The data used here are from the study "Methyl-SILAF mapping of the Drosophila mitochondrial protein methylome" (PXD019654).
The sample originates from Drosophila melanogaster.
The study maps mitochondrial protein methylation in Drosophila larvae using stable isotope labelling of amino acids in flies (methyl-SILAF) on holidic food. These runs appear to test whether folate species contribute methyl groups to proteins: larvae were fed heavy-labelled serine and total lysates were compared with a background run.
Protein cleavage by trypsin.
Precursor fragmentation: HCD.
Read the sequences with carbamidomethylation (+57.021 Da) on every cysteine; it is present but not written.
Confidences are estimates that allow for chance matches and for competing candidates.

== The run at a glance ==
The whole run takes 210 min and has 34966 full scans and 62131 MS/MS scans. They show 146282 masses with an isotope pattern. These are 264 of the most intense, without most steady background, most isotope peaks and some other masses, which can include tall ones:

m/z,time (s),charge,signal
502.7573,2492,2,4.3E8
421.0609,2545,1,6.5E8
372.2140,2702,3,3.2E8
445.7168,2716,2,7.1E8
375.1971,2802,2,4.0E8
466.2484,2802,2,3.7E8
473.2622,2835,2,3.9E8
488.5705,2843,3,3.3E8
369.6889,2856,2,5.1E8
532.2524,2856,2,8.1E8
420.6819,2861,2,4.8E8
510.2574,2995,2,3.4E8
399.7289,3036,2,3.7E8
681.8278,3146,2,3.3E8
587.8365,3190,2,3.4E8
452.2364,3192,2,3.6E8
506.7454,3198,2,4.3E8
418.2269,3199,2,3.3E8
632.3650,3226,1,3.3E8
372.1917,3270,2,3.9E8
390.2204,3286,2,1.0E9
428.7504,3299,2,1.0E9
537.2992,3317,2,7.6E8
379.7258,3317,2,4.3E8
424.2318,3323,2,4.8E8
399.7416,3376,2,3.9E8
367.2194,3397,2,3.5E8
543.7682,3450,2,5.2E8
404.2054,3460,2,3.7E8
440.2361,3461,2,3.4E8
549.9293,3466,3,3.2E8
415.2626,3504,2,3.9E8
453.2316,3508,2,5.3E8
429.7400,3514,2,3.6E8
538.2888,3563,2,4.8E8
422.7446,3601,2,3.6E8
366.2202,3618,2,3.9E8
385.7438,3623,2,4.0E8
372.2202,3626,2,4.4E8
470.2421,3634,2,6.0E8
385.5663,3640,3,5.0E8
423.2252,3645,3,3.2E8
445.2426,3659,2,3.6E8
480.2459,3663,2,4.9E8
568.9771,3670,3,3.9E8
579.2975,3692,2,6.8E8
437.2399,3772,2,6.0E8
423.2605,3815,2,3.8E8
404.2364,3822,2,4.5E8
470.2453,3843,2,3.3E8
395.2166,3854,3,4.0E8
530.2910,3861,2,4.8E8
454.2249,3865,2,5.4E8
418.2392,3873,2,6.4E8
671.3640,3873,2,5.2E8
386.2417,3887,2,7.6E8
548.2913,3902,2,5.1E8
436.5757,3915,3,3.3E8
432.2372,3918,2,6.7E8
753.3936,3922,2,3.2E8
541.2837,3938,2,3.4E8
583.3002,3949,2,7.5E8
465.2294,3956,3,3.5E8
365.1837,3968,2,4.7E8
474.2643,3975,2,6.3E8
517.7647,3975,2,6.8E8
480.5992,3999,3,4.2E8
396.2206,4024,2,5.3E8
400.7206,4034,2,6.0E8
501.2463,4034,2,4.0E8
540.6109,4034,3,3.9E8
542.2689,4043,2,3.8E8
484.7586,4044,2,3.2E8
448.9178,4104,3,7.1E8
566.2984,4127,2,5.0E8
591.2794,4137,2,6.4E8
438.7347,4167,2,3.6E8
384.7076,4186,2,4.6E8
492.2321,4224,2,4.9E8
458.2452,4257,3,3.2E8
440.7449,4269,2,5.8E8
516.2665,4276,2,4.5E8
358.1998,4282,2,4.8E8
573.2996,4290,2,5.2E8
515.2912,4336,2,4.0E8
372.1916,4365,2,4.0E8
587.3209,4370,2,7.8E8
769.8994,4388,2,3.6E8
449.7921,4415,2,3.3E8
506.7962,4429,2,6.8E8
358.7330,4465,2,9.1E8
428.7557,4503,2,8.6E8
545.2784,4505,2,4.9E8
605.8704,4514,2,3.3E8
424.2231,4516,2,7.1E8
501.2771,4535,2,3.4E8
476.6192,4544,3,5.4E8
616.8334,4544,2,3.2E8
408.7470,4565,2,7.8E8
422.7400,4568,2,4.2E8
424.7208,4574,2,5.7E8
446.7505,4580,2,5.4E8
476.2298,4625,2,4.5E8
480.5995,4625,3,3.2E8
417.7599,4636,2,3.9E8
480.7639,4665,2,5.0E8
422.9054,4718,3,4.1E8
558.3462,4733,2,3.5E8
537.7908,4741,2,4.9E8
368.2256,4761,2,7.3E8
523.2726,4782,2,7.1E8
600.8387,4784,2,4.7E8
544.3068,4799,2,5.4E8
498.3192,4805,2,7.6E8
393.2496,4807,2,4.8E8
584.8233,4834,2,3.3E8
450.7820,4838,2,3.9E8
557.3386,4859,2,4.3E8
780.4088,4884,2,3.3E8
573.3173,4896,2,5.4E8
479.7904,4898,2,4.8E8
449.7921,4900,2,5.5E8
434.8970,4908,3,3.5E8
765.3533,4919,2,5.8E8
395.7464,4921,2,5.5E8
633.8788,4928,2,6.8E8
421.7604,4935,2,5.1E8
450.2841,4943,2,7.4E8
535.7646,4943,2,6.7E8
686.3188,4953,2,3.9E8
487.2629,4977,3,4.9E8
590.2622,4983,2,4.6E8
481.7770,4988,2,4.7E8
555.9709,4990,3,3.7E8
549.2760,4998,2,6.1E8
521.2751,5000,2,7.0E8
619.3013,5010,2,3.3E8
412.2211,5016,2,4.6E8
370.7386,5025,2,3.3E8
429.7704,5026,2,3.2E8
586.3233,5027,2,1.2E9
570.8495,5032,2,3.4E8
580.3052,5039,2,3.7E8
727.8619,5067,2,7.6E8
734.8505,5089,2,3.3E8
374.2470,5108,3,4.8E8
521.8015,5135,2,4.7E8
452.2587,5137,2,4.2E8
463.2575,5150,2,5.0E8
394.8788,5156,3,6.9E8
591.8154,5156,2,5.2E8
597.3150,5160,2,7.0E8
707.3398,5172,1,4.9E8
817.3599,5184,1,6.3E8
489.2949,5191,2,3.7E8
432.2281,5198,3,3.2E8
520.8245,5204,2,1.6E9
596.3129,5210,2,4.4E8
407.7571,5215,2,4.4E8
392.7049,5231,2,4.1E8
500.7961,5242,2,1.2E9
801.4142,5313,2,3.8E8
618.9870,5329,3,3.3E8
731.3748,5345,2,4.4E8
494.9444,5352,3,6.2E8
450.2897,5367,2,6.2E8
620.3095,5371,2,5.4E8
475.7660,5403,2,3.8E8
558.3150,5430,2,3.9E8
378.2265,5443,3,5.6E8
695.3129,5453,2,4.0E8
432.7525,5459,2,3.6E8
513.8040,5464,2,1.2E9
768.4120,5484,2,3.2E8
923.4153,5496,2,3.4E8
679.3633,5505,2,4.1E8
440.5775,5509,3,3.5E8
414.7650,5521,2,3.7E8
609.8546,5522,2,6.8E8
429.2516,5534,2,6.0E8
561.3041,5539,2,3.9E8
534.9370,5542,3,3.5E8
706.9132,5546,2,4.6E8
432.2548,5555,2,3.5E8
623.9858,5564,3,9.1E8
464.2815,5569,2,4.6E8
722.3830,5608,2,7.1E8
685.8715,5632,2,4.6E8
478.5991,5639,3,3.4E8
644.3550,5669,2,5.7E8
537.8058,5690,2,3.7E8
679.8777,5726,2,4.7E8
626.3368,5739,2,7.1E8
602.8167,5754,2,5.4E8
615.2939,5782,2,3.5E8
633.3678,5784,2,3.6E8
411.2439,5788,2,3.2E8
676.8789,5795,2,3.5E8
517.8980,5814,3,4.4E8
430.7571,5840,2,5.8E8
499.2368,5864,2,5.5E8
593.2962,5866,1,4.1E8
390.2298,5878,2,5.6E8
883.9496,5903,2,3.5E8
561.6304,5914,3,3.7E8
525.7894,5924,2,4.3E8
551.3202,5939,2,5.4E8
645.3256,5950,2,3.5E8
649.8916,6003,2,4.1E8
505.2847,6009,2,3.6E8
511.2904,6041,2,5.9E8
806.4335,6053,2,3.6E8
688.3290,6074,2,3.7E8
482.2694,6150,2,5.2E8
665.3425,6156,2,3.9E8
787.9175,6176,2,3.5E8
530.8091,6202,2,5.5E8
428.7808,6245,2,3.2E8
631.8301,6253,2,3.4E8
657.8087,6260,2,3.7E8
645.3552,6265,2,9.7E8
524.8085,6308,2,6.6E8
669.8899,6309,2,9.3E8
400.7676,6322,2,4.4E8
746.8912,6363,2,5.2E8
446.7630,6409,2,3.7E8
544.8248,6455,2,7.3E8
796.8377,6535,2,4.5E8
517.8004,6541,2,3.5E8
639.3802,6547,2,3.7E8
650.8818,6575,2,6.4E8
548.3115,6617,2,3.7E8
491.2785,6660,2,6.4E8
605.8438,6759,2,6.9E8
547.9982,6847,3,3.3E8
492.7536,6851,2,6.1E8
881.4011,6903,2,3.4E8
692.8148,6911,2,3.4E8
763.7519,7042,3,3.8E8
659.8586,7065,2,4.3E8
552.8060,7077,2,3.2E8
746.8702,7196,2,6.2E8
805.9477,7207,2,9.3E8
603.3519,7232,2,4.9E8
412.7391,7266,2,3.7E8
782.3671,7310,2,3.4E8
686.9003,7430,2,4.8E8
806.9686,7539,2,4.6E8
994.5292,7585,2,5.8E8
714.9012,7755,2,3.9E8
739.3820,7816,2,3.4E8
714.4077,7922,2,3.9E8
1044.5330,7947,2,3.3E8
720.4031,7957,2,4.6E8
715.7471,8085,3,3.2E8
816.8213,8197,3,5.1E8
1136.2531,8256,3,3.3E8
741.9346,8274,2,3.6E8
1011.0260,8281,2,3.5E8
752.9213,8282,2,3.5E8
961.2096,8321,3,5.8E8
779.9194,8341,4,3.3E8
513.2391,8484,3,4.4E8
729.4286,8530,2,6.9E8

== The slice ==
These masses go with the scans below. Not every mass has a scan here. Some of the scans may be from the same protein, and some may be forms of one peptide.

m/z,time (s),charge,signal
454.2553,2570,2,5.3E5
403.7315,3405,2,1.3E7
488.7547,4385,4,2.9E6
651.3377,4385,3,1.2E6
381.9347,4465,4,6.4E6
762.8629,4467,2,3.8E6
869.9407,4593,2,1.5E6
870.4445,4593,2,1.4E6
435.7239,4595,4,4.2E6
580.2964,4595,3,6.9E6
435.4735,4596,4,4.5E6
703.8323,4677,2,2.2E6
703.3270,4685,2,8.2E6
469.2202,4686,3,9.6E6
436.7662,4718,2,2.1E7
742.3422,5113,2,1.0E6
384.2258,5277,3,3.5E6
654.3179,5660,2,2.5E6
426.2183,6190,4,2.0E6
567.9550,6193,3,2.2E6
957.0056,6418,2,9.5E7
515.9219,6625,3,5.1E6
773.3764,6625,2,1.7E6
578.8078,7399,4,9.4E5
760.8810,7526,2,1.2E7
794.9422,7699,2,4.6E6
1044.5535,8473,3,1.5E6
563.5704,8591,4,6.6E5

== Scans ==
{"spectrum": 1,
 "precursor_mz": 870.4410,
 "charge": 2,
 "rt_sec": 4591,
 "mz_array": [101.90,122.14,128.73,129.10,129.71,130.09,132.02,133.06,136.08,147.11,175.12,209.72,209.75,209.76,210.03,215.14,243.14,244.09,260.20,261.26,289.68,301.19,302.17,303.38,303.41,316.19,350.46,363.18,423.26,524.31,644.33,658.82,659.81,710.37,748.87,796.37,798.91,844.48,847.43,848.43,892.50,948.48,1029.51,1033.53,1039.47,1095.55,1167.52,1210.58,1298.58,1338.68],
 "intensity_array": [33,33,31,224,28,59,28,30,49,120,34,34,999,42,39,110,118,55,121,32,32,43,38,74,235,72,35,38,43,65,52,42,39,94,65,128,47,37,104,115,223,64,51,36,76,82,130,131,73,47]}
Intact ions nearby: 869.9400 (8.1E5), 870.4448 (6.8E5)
What it could be:
1. LEGTKDFTHGETYIK picked at isotope +1	99%
Protein: GEO07594p1 (mRpS17, Q9W199)
Fragment annotation: 129.10: y(1)-H2O, 130.09: y(1)-NH3, 136.08: imm. Y, 147.11: y(1), 215.14: a(2), 243.14: b(2), 260.20: y(2), 423.26: y(3), 524.31: y(4), 644.33: b(6), 710.37: y(6), 748.87: y(13)^2, 847.43: y(7), 848.43: y(7) iso1, 948.48: y(8), 1029.51: b(9), 1095.55: y(9), 1210.58: y(10), 1338.68: y(11)

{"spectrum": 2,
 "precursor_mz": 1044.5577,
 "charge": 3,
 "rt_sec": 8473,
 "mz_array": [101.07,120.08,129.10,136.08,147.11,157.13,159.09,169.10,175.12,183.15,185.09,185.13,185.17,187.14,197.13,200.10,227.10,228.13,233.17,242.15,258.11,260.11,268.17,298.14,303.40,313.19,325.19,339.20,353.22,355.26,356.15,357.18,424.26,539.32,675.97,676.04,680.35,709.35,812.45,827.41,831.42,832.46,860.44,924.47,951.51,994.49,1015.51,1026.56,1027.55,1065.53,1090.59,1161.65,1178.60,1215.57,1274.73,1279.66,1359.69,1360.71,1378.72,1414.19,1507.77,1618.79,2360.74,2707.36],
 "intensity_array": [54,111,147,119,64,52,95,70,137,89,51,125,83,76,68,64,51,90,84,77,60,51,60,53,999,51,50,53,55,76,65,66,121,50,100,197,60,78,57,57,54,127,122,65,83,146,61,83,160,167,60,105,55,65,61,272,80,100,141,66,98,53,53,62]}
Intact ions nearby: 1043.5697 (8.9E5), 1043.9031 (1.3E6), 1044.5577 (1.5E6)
What it could be: unknown

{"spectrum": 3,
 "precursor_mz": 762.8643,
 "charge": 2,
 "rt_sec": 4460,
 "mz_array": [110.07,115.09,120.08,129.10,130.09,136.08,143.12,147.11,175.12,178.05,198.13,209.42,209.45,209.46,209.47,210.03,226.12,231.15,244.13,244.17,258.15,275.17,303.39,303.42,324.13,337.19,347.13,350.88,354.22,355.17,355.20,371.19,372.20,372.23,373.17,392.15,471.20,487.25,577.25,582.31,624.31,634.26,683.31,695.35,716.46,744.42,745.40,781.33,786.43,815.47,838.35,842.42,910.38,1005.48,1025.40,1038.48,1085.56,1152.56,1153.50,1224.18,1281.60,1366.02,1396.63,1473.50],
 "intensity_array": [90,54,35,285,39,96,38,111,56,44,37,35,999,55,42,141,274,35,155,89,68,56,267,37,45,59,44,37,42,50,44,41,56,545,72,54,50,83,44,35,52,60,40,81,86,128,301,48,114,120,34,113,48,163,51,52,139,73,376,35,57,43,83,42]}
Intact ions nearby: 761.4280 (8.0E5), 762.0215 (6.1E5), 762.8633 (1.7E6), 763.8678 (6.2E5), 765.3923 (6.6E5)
What it could be:
1. KDEFYFAHDPQK	99%
Protein: GEO07594p1 (mRpS17, Q9W199)
Fragment annotation: 110.07: imm. H, 120.08: imm. F, 129.10: y(1)-H2O, 130.09: y(1)-NH3, 136.08: imm. Y, 147.11: y(1), 226.12: b(2)-H2O, 244.13: b(2), 258.15: y(2)-NH3, 275.17: y(2), 324.13: int(AHD), 354.22: y(3)-H2O, 355.17: b(3)-H2O, 355.20: y(3)-NH3, 372.23: y(3), 373.17: b(3), 392.15: int(DEF), 471.20: int(FAHD), 487.25: y(4), 577.25: b(9)^2, 624.31: y(5), 683.31: b(5), 695.35: y(6), 842.42: y(7), 1005.48: y(8), 1038.48: b(8), 1152.56: y(9), 1153.50: b(9), 1281.60: y(10), 1396.63: y(11)

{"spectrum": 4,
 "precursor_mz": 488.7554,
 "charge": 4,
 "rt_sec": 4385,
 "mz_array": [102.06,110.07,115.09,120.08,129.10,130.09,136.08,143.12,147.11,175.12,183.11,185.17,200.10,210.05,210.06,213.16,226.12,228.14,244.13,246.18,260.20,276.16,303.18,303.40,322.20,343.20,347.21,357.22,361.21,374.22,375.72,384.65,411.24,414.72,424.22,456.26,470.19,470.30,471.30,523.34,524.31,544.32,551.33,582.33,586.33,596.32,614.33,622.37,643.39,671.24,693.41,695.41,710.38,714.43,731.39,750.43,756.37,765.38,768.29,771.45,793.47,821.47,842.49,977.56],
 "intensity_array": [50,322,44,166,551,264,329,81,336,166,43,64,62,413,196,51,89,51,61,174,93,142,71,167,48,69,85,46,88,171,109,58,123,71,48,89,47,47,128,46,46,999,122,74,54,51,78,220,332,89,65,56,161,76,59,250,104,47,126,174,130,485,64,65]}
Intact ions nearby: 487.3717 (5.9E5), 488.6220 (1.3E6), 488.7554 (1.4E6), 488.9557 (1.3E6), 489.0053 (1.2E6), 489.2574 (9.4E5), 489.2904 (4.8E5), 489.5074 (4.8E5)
What it could be:
1. GRLEGTKDFTHGETYIK	99%
Protein: GEO07594p1 (mRpS17, Q9W199)
Fragment annotation: 102.06: imm. E, 110.07: imm. H, 120.08: imm. F, 129.10: y(1)-H2O, 130.09: y(1)-NH3, 136.08: imm. Y, 147.11: y(1), 260.20: y(2), 424.22: y(7)^2, 456.26: b(4), 524.31: y(4), 586.33: a(6), 596.32: b(6)-H2O, 614.33: b(6), 710.38: y(6), 756.37: b(14)-H2O^2, 765.38: b(14)^2
Probable second peptide in the scan: TRPPVAAGAVGLAQR, charge 3, m/z 488.62; its peaks: 175.12: y(1), 303.18: y(2), 374.22: y(3), 544.32: y(5), 551.33: b(5), 622.37: b(6), 643.39: y(6), 693.41: b(7), 714.43: y(7), 750.43: b(8), 771.45: y(8), 821.47: b(9), 842.49: y(9), 977.56: b(11)

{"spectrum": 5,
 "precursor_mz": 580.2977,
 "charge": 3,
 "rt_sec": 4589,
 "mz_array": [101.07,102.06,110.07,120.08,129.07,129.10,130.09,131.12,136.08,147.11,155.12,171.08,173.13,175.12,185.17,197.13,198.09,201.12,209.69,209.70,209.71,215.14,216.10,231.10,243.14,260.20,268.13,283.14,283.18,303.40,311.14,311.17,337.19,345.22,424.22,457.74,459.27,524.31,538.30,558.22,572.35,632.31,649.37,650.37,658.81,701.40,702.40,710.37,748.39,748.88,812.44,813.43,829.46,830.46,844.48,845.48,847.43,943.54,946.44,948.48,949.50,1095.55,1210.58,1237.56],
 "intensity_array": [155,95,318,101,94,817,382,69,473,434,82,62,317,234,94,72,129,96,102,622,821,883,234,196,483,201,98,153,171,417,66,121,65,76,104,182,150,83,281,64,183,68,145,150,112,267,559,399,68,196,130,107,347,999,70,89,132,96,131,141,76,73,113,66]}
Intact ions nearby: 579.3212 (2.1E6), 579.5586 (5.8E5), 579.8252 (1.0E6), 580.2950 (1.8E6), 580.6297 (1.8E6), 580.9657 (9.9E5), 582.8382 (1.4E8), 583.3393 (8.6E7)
Relative to scan 4, this peptide measures about 213.12 Da lighter. Recurring here: scan 4's y(1), y(2), y(4), y(6) and y(7)^2. Shifted by that mass, divided by the ion's charge: that scan's b(4) to 243.14 (b(2) here), b(14)^2 to 658.81 (b(12)^2 here).
What it could be:
1. LEGTKDFTHGETYIK	99%
Protein: GEO07594p1 (mRpS17, Q9W199)
Fragment annotation: 102.06: imm. E, 110.07: imm. H, 120.08: imm. F, 129.10: y(1)-H2O, 130.09: y(1)-NH3, 136.08: imm. Y, 147.11: y(1), 215.14: a(2), 243.14: b(2), 260.20: y(2), 424.22: y(7)^2, 524.31: y(4), 658.81: b(12)^2, 710.37: y(6), 748.88: y(13)^2, 847.43: y(7), 948.48: y(8), 1095.55: y(9), 1210.58: y(10)

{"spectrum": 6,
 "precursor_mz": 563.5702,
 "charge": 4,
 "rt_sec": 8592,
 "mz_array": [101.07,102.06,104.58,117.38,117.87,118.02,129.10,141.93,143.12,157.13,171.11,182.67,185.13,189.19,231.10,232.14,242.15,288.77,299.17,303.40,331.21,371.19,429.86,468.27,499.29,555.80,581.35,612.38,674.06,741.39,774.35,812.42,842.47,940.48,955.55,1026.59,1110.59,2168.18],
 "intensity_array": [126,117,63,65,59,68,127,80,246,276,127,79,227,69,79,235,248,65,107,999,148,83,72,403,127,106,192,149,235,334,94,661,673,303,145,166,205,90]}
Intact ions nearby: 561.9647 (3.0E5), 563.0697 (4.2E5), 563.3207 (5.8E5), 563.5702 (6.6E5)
What it could be:
1. KLSLLNTGQVSSAVKCAAYLK	60%
2. other	40%
Protein: PHD and RING finger domain-containing protein 1 (Dmel\CG2926, Q9VNE0), if the peptide is right
Fragment annotation: 101.07: imm. Q, 129.10: y(1)-H2O, 555.80: y(10)^2, 741.39: y(14)^2, 955.55: b(9), 1110.59: y(10)

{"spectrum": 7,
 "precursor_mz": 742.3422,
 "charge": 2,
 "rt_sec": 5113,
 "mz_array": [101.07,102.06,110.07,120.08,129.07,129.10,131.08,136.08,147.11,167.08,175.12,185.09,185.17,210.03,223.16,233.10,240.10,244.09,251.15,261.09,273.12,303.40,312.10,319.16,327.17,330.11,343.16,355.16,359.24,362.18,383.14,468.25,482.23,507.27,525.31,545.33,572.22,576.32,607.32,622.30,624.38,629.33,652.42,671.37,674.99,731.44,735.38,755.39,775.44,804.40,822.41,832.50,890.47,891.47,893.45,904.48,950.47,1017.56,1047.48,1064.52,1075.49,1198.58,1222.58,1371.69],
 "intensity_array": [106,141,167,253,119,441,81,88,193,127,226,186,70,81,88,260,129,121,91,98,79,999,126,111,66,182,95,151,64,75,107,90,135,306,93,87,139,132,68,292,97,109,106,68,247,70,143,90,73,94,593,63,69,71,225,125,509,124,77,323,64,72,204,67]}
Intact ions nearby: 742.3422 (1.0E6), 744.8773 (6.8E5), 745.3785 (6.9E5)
What it could be:
1. EMSANGASLDANFR picked at isotope +1	99%
Protein: V-type proton ATPase subunit a (Vha100-5, Q9VKF6)
Fragment annotation: 101.07: int(GA-CO), 102.06: a(1), 120.08: imm. F, 129.07: int(GA), 175.12: y(1), 233.10: a(2), 261.09: b(2), 273.12: int(SAN), 330.11: b(3)-H2O, 507.27: y(4), 572.22: b(6)-H2O, 622.30: y(5), 735.38: y(6), 804.40: y(7)-H2O, 822.41: y(7), 893.45: y(8), 950.47: y(9), 1047.48: y(10)-NH3, 1064.52: y(10), 1222.58: y(12)

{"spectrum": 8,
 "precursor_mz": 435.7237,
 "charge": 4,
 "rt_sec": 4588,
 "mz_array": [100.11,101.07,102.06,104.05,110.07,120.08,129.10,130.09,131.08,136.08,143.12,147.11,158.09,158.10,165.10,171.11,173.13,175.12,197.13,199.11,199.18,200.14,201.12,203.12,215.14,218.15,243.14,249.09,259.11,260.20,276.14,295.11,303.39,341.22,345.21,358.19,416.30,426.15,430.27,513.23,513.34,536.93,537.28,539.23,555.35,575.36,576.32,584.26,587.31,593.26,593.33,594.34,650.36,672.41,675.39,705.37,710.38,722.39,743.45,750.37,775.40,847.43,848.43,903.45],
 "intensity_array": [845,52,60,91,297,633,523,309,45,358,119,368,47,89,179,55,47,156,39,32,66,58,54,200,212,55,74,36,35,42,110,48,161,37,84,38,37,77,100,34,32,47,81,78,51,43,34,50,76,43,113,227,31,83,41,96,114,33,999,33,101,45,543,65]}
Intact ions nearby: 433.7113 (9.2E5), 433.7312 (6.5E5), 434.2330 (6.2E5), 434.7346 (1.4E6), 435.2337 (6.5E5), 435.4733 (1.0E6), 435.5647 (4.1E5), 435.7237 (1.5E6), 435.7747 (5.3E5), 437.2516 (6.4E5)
What it could be:
1. LEGTKDFTHGETYIK picked at isotope +1	80%
2. other	20%
Protein: GEO07594p1 (mRpS17, Q9W199), if the peptide is right
Fragment annotation: 102.06: imm. E, 110.07: imm. H, 120.08: imm. F, 129.10: y(1)-H2O, 130.09: y(1)-NH3, 136.08: imm. Y, 147.11: y(1), 215.14: a(2), 243.14: b(2), 260.20: y(2), 710.38: y(6), 847.43: y(7), 848.43: y(7) iso1

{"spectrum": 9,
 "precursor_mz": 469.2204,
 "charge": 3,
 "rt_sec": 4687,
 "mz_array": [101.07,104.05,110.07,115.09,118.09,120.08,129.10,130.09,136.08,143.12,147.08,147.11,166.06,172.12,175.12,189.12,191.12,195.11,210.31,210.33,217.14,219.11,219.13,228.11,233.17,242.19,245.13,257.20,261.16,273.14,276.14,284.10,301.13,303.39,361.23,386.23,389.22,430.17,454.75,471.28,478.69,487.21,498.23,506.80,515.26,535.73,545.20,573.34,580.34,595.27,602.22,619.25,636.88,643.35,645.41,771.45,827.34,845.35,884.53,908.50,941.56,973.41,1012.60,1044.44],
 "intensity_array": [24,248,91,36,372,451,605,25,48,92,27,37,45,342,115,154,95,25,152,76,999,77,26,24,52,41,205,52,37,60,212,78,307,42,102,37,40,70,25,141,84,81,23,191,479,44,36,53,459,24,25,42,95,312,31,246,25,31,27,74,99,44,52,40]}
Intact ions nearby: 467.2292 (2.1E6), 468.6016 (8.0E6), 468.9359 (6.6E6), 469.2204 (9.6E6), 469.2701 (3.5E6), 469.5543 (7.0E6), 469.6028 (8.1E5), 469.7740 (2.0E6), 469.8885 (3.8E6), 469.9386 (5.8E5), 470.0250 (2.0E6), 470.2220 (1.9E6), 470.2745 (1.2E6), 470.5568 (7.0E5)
What it could be:
1. YHEDGKDQPFAV	99%
Protein: GEO07594p1 (mRpS17, Q9W199)
Fragment annotation: 101.07: imm. Q, 110.07: imm. H, 118.09: y(1), 120.08: imm. F, 136.08: imm. Y, 189.12: y(2), 273.14: a(2), 301.13: b(2), 430.17: b(3), 478.69: b(8)-NH3^2, 487.21: b(8)^2, 535.73: b(9)^2, 545.20: b(4), 602.22: b(5), 827.34: b(7)-H2O, 845.35: b(7), 973.41: b(8)
Probable second peptide in the scan: MIFAGLKKPNER, charge 3, m/z 468.60; its peaks: 175.12: y(1), 245.13: b(2), 515.26: y(4), 643.35: y(5), 771.45: y(6), 884.53: y(7), 941.56: y(8), 1012.60: y(9)

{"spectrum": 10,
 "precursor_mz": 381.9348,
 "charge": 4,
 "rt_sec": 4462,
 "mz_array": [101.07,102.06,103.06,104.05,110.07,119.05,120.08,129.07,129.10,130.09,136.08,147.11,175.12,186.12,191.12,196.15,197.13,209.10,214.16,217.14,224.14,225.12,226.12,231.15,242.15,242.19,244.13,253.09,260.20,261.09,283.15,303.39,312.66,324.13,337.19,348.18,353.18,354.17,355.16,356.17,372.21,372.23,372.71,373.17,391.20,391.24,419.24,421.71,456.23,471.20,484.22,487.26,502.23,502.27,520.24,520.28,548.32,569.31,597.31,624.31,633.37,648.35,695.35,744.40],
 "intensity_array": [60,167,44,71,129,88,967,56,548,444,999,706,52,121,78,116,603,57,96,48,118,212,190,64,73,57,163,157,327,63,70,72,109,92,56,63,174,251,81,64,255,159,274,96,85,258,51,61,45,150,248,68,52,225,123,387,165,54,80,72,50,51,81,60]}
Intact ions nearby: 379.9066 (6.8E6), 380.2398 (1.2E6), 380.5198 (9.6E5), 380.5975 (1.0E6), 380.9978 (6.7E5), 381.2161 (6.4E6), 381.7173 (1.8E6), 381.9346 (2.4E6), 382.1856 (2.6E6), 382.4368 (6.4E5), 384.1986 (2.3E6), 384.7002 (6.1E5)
The same neutral mass as scan 3, in a different charge state and at about the same time. The peaks in common include that scan's b(2), b(3), y(1), y(3), y(4), y(5) and y(6).
What it could be:
1. KDEFYFAHDPQK	99%
Protein: GEO07594p1 (mRpS17, Q9W199)
Fragment annotation: 101.07: imm. Q, 102.06: imm. E, 110.07: imm. H, 120.08: imm. F, 129.10: y(1)-H2O, 130.09: y(1)-NH3, 136.08: imm. Y, 147.11: y(1), 209.10: int(AH), 226.12: b(2)-H2O, 244.13: b(2), 253.09: int(HD), 312.66: y(5)^2, 324.13: int(AHD), 348.18: y(6)^2, 355.16: b(3)-H2O, 356.17: int(FAH), 372.23: y(3), 373.17: b(3), 421.71: y(7)^2, 471.20: int(FAHD), 487.26: y(4), 502.23: b(4)-H2O, 520.24: b(4), 624.31: y(5), 695.35: y(6)

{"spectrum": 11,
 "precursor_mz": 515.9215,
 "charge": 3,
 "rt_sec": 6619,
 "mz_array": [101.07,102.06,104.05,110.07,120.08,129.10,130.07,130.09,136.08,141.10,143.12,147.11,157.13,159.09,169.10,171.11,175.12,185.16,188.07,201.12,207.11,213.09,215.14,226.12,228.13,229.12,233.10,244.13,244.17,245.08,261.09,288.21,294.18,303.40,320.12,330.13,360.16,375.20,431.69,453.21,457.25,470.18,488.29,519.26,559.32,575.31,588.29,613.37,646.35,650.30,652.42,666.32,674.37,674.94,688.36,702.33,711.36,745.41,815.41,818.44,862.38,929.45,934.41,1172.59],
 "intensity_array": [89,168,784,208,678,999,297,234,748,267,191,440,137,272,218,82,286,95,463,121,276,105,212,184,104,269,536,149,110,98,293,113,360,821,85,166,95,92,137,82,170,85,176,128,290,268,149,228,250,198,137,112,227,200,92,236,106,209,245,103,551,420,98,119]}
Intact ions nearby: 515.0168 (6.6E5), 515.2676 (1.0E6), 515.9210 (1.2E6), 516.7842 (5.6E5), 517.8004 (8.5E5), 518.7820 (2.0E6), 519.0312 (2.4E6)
What it could be:
1. MELDKNLNMYFK	99%
Protein: GEO07594p1 (mRpS17, Q9W199)
Fragment annotation: 102.06: imm. E, 104.05: imm. M, 120.08: imm. F, 129.10: y(1)-H2O, 130.09: y(1)-NH3, 136.08: imm. Y, 147.11: y(1), 233.10: a(2), 261.09: b(2), 294.18: y(2), 457.25: y(3), 588.29: y(4), 702.33: y(5), 815.41: y(6), 929.45: y(7), 1172.59: y(9)

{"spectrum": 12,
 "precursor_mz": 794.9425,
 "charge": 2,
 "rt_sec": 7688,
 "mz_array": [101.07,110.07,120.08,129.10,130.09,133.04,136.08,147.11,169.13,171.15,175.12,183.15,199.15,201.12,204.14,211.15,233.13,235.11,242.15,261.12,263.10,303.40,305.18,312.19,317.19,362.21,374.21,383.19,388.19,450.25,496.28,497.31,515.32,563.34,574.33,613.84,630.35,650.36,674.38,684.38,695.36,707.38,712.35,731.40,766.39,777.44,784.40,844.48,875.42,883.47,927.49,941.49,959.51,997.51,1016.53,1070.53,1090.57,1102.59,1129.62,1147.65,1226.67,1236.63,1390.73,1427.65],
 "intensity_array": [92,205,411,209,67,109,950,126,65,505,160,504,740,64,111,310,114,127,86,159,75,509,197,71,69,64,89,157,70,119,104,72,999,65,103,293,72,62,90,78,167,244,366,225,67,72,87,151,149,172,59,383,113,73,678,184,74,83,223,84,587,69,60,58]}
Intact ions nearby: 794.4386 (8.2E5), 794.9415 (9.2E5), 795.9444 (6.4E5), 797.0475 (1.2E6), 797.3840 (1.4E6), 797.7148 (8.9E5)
What it could be:
1. VVYPLGDITDPLTGK picked at isotope +1	99%
Protein: GEO07594p1 (mRpS17, Q9W199)
Fragment annotation: 129.10: y(1)-H2O, 130.09: y(1)-NH3, 136.08: imm. Y, 147.11: y(1), 171.15: a(2), 183.15: int(PL-CO), 199.15: b(2), 204.14: y(2), 211.15: int(PL), 233.13: int(YP-CO), 261.12: int(YP), 305.18: y(3), 312.19: int(PLT), 362.21: b(3), 374.21: int(YPL), 383.19: int(PLGD), 496.28: int(PLGDI), 497.31: y(5)-H2O, 515.32: y(5), 613.84: y(12)^2, 630.35: y(6), 695.36: y(13)^2, 731.40: y(7), 844.48: y(8), 959.51: y(9), 1016.53: y(10), 1129.62: y(11), 1226.67: y(12)

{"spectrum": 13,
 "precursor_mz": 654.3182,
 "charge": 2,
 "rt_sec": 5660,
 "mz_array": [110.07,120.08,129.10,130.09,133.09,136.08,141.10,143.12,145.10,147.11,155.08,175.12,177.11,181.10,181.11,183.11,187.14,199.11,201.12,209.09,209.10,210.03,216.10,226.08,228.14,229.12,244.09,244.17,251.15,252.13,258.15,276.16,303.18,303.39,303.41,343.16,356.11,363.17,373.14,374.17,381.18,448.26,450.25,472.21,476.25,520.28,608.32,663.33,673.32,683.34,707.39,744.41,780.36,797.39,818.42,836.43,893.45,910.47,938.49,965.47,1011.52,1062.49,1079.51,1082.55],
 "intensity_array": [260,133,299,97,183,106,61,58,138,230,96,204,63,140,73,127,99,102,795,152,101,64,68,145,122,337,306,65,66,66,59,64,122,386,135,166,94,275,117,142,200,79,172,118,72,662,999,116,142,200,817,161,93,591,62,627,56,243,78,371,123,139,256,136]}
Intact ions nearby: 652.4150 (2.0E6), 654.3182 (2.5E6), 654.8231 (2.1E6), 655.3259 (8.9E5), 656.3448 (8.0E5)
What it could be:
1. DLNEEVSAFQR	99%
Protein: V-type proton ATPase subunit a (Vha100-5, Q9VKF6)
Fragment annotation: 120.08: imm. F, 175.12: y(1), 201.12: a(2), 216.10: int(NE-CO), 226.08: int(NE-H2O), 228.14: int(LN), 229.12: b(2), 244.09: int(NE), 258.15: int(VSA), 303.18: y(2), 343.16: b(3), 373.14: int(NEE), 450.25: y(3), 472.21: b(4), 608.32: y(5), 707.39: y(6), 818.42: y(7)-H2O, 836.43: y(7), 965.47: y(8), 1062.49: y(9)-NH3, 1079.51: y(9)

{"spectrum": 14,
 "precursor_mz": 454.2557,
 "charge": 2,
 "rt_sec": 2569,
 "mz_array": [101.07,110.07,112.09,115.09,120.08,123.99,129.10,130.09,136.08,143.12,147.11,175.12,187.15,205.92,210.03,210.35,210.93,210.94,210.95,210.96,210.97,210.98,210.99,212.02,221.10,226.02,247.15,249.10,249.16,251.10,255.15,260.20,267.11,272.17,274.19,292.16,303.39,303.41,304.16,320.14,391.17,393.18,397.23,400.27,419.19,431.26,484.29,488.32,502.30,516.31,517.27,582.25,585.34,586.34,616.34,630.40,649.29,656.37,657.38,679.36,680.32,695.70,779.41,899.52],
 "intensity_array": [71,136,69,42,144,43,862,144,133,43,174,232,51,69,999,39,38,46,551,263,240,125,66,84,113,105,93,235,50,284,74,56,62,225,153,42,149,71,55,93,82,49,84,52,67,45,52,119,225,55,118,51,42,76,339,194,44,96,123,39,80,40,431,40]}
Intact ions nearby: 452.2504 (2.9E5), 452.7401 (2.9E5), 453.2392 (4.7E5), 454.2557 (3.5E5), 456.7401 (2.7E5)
What it could be:
1. KYVNEVR	99%
Protein: V-type proton ATPase subunit a (Vha100-5, Q9VKF6)
Fragment annotation: 112.09: imm. R-NH3, 136.08: imm. Y, 175.12: y(1), 274.19: y(2), 292.16: b(2), 517.27: y(4), 616.34: y(5), 779.41: y(6)

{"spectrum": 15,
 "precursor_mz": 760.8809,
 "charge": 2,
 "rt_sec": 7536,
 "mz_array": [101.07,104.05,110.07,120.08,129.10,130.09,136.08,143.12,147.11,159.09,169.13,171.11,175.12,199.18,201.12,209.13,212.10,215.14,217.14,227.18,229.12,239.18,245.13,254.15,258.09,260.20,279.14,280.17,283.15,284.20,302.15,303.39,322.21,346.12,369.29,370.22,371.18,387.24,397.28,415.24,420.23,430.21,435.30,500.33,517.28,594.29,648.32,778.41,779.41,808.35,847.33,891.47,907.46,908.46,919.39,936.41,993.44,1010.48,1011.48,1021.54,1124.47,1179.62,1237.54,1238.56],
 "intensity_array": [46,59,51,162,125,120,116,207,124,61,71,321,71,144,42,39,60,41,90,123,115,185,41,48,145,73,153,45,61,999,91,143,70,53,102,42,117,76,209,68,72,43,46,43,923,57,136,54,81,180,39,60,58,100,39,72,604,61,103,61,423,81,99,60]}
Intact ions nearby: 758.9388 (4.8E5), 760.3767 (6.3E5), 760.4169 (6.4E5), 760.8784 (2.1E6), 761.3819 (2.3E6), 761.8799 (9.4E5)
What it could be:
1. GLLLMGQCMPCIK	99%
Protein: GEO07594p1 (mRpS17, Q9W199)
Fragment annotation: 101.07: imm. Q, 104.05: imm. M, 129.10: y(1)-H2O, 130.09: y(1)-NH3, 143.12: a(2), 147.11: y(1), 171.11: b(2), 199.18: int(LL-CO), 217.14: int(LM-CO), 227.18: int(LL), 245.13: int(LM), 258.09: int(PC), 260.20: y(2), 284.20: b(3), 302.15: int(LMG), 346.12: int(GQC), 369.29: a(4), 371.18: int(PCI), 397.28: b(4), 415.24: int(LLMG), 420.23: y(3), 430.21: int(LMGQ), 517.28: y(4), 648.32: y(5), 808.35: y(6), 919.39: y(7)-NH3, 936.41: y(7), 993.44: y(8), 1124.47: y(9)

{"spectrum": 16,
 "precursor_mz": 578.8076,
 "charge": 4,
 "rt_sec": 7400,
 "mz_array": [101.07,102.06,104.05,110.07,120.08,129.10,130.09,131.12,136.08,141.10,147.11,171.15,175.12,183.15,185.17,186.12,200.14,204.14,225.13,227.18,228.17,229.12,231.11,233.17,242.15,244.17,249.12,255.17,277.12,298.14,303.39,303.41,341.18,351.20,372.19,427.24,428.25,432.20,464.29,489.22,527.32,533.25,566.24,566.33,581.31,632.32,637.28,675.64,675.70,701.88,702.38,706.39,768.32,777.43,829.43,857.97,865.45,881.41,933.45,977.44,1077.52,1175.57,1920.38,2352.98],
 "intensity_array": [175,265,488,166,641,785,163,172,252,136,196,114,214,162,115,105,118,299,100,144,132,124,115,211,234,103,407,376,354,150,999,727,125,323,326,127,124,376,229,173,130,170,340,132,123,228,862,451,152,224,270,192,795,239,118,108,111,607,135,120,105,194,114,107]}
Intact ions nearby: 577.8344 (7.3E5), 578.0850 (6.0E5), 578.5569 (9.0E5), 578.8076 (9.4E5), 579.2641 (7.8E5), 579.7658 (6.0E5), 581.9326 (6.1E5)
What it could be:
1. KVVVGNYREDIEMANQLFGK picked at isotope +2	90%
Protein: GEO07594p1 (mRpS17, Q9W199)
Fragment annotation: 101.07: imm. Q, 102.06: imm. E, 104.05: imm. M, 120.08: imm. F, 129.10: y(1)-H2O, 130.09: y(1)-NH3, 136.08: imm. Y, 147.11: y(1), 186.12: y(2)-H2O, 204.14: y(2), 228.17: b(2), 233.17: b(5)-H2O^2, 351.20: y(3), 464.29: y(4), 701.88: b(12)^2, 702.38: b(12)^2 iso1, 706.39: y(6), 777.43: y(7)

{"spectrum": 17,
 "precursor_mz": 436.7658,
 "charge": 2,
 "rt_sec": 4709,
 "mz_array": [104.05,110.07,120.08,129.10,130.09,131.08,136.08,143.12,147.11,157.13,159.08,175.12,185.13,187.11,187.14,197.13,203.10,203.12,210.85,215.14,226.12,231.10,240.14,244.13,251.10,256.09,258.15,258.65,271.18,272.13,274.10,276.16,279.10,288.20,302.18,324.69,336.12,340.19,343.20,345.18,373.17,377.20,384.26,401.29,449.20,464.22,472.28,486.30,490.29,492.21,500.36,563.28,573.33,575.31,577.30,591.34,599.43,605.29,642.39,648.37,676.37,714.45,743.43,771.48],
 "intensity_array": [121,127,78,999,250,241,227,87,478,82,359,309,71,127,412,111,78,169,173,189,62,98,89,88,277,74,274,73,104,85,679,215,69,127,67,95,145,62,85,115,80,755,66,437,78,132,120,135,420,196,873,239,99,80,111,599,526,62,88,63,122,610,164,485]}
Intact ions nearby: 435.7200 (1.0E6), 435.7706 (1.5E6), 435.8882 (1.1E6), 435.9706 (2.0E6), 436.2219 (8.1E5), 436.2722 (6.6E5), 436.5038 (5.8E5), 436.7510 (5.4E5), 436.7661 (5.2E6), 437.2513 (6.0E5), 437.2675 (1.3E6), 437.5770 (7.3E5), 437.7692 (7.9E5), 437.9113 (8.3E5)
What it could be:
1. TGDVVLIR	99%
Protein: GEO07594p1 (mRpS17, Q9W199)
Fragment annotation: 131.08: a(2), 159.08: b(2), 175.12: y(1), 256.09: b(3)-H2O, 271.18: y(2)-NH3, 272.13: int(GDV), 274.10: b(3), 288.20: y(2), 345.18: a(4), 373.17: b(4), 384.26: y(3)-NH3, 401.29: y(3), 500.36: y(4), 599.43: y(5), 714.45: y(6), 771.48: y(7)

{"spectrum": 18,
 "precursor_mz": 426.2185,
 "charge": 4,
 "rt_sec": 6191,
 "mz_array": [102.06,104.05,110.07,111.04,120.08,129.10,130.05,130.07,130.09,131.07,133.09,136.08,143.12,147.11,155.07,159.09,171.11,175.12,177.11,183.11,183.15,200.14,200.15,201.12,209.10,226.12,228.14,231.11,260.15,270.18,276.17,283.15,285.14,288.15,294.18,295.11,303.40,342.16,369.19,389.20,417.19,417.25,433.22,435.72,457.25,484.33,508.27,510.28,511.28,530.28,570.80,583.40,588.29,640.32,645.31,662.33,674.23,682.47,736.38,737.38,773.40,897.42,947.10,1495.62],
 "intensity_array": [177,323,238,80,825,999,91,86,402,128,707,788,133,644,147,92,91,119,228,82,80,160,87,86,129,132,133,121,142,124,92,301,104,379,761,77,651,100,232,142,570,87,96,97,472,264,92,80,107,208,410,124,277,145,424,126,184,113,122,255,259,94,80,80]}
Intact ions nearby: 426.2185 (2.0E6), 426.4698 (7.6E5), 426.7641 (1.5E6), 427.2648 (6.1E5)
Compared with scan 11, the neutral mass is about 156.10 Da heavier. The peaks in common include that scan's y(1), y(2), y(3) and y(4). Shifted by that mass: scan 11's b(2) to 417.19 (b(3) here).
What it could be:
1. RMELDKNLNMYFK	99%
Protein: GEO07594p1 (mRpS17, Q9W199)
Fragment annotation: 102.06: imm. E, 104.05: imm. M, 120.08: imm. F, 129.10: y(1)-H2O, 130.09: y(1)-NH3, 136.08: imm. Y, 147.11: y(1), 200.14: int(NL-CO), 228.14: int(NL), 260.15: a(2), 276.17: y(2)-H2O, 288.15: b(2), 294.18: y(2), 295.11: int(MY), 389.20: a(3), 417.19: b(3), 435.72: b(7)-NH3^2, 457.25: y(3), 530.28: b(4), 588.29: y(4), 645.31: b(5), 773.40: b(6)

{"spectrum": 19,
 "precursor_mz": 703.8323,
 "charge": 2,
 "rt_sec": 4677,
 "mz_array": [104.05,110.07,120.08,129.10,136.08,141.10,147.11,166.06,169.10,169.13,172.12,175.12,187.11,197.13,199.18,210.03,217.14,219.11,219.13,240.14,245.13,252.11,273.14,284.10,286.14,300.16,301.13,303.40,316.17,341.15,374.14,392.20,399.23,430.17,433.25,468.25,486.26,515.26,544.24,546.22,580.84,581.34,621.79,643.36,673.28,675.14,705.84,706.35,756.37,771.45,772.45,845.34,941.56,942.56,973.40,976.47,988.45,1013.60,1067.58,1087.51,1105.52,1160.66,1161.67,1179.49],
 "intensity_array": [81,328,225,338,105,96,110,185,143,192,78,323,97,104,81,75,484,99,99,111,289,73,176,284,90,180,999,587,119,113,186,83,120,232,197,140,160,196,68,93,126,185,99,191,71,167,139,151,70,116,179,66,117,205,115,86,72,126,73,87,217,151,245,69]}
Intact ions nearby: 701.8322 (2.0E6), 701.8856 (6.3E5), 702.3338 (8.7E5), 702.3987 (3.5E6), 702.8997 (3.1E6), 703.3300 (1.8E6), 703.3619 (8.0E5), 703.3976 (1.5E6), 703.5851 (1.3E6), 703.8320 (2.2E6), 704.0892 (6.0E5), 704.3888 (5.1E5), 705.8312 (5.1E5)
What it could be:
1. YHEDGKDQPFAV picked at isotope +1	70%
2. other	30%
Protein: GEO07594p1 (mRpS17, Q9W199), if the peptide is right
Fragment annotation: 110.07: imm. H, 120.08: imm. F, 136.08: imm. Y, 273.14: a(2), 301.13: b(2), 316.17: int(PFA), 341.15: int(DQP), 430.17: b(3), 433.25: y(4), 621.79: y(11)^2, 845.34: b(7), 973.40: b(8), 976.47: y(9), 1087.51: y(10)-H2O, 1105.52: y(10)

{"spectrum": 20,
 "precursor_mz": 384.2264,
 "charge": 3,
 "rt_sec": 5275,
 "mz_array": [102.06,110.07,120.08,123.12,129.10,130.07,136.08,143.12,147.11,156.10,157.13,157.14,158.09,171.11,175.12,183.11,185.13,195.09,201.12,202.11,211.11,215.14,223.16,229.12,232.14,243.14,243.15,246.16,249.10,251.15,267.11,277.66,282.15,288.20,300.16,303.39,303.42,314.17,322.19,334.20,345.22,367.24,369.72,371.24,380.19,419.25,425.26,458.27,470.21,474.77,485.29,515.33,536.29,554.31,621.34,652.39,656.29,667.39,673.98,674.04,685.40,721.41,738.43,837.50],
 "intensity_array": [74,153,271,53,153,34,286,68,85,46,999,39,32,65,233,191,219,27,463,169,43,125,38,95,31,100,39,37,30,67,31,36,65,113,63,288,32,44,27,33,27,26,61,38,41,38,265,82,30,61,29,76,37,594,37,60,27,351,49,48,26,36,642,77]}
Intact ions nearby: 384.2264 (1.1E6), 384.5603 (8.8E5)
What it could be:
1. ALEVAIEHIR	99%
Protein: Eukaryotic translation initiation factor 2 subunit 1 (eIF2alpha, P41374)
Fragment annotation: 102.06: imm. E, 110.07: imm. H, 143.12: int(VA-CO), 157.13: a(2), 158.09: y(1)-NH3, 171.11: int(VA), 175.12: y(1), 185.13: b(2), 201.12: int(EV-CO), 211.11: int(EV-H2O), 215.14: int(LE-CO), 223.16: int(HI-CO), 229.12: int(EV), 243.14: int(LE), 249.10: int(EH-H2O), 251.15: int(HI), 267.11: int(EH), 277.66: y(4)^2, 282.15: int(EVA-H2O), 288.20: y(2), 300.16: int(EVA), 314.17: b(3), 334.20: y(5)^2, 369.72: y(6)^2, 380.19: int(IEH), 419.25: y(7)^2, 425.26: y(3), 474.77: y(8)-H2O^2, 536.29: y(4)-H2O, 554.31: y(4), 667.39: y(5), 721.41: y(6)-NH3, 738.43: y(6), 837.50: y(7)

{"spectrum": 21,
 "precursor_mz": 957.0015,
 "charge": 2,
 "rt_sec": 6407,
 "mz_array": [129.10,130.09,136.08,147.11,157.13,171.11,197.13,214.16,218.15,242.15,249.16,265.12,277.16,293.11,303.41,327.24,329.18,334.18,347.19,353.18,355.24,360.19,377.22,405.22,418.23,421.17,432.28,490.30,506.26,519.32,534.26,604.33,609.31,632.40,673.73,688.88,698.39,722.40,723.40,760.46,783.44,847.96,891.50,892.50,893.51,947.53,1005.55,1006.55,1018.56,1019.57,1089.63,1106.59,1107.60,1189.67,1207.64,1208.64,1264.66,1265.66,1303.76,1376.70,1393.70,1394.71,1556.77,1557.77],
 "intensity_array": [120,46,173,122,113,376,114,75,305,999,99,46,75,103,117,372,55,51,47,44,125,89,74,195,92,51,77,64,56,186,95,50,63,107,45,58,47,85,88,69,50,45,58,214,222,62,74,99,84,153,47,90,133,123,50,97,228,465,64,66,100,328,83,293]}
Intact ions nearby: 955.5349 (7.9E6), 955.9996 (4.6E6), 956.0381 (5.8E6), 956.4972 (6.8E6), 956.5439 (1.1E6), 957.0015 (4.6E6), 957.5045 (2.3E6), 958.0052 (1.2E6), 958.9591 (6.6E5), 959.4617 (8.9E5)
What it could be: unidentified
Part of the spectrum fits: IGAIYEGTTNMQLSTIAK, charge 2, m/z 956.00; its peaks: 147.11: y(1), 171.11: b(2), 218.15: y(2), 242.15: b(3), 355.24: b(4), 432.28: y(4), 519.32: y(5), 632.40: y(6), 891.50: y(8), 1106.59: y(10), 1264.66: y(12), 1393.70: y(13), 1556.77: y(14)

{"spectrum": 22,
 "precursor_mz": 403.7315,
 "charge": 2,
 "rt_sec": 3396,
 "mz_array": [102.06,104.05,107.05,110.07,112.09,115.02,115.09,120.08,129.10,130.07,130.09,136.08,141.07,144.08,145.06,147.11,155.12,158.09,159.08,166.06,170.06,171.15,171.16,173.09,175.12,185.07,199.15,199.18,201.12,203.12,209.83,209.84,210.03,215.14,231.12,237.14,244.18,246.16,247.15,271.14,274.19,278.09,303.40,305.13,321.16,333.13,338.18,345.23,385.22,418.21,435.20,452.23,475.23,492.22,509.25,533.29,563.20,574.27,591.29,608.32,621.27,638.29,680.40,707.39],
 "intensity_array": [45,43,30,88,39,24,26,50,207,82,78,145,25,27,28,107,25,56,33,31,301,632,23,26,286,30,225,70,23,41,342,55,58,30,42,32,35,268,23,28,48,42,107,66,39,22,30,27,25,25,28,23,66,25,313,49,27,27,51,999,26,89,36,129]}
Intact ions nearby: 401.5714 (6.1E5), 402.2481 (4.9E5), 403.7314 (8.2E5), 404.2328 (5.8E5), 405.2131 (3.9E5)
What it could be:
1. VVVGNYR	99%
Protein: GEO07594p1 (mRpS17, Q9W199)
Fragment annotation: 112.09: imm. R-NH3, 136.08: imm. Y, 158.09: y(1)-NH3, 171.15: a(2), 175.12: y(1), 199.15: b(2), 271.14: int(VGN), 321.16: y(2)-NH3, 338.18: y(2), 435.20: y(3)-NH3, 452.23: y(3), 492.22: y(4)-NH3, 509.25: y(4), 591.29: y(5)-NH3, 608.32: y(5), 707.39: y(6)

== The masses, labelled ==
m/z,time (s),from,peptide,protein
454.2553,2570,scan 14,KYVNEVR,Vha100-5
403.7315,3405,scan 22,VVVGNYR,mRpS17
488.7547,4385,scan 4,GRLEGTKDFTHGETYIK,mRpS17
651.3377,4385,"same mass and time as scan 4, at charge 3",GRLEGTKDFTHGETYIK,mRpS17
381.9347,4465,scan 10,KDEFYFAHDPQK,mRpS17
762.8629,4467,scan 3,KDEFYFAHDPQK,mRpS17
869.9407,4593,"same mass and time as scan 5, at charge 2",LEGTKDFTHGETYIK,mRpS17
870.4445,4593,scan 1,LEGTKDFTHGETYIK picked at isotope +1,mRpS17
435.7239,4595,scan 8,LEGTKDFTHGETYIK picked at isotope +1 (uncertain),"mRpS17, if the peptide is right"
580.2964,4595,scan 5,LEGTKDFTHGETYIK,mRpS17
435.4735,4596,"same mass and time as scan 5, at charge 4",LEGTKDFTHGETYIK,mRpS17
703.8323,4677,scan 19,YHEDGKDQPFAV picked at isotope +1 (uncertain),"mRpS17, if the peptide is right"
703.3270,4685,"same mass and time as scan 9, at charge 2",YHEDGKDQPFAV,mRpS17
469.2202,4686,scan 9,YHEDGKDQPFAV,mRpS17
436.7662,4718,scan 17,TGDVVLIR,mRpS17
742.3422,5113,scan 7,EMSANGASLDANFR picked at isotope +1,Vha100-5
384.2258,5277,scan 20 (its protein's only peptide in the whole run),ALEVAIEHIR,eIF2alpha (rests on one peptide)
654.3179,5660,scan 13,DLNEEVSAFQR,Vha100-5
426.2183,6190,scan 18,RMELDKNLNMYFK,mRpS17
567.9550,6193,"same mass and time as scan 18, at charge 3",RMELDKNLNMYFK,mRpS17
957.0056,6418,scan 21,unknown,-
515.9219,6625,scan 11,MELDKNLNMYFK,mRpS17
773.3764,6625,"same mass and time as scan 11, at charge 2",MELDKNLNMYFK,mRpS17
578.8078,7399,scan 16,KVVVGNYREDIEMANQLFGK picked at isotope +2,mRpS17
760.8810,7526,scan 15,GLLLMGQCMPCIK,mRpS17
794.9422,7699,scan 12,VVYPLGDITDPLTGK picked at isotope +1,mRpS17
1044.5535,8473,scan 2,unknown,-
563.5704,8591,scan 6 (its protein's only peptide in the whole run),KLSLLNTGQVSSAVKCAAYLK (uncertain),"PHD and RING finger domain-containing protein 1 (Q9VNE0), if the peptide is right (rests on one peptide)"

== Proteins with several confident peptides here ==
- Scans 1, 3, 4, 5, 9, 10, 11, 12, 15, 16, 17, 18 and 22: 11 peptides of GEO07594p1 (mRpS17, Q9W199). These scans cover residues 5-17, 27-51, 55-62, 79-113 and 127-155 of its 155 residues. Scans 8 and 19 may belong here too.
- Scans 7, 13 and 14: 3 peptides of V-type proton ATPase subunit a (Vha100-5, Q9VKF6). These scans cover residues 39-56 and 112-125 of its 814 residues.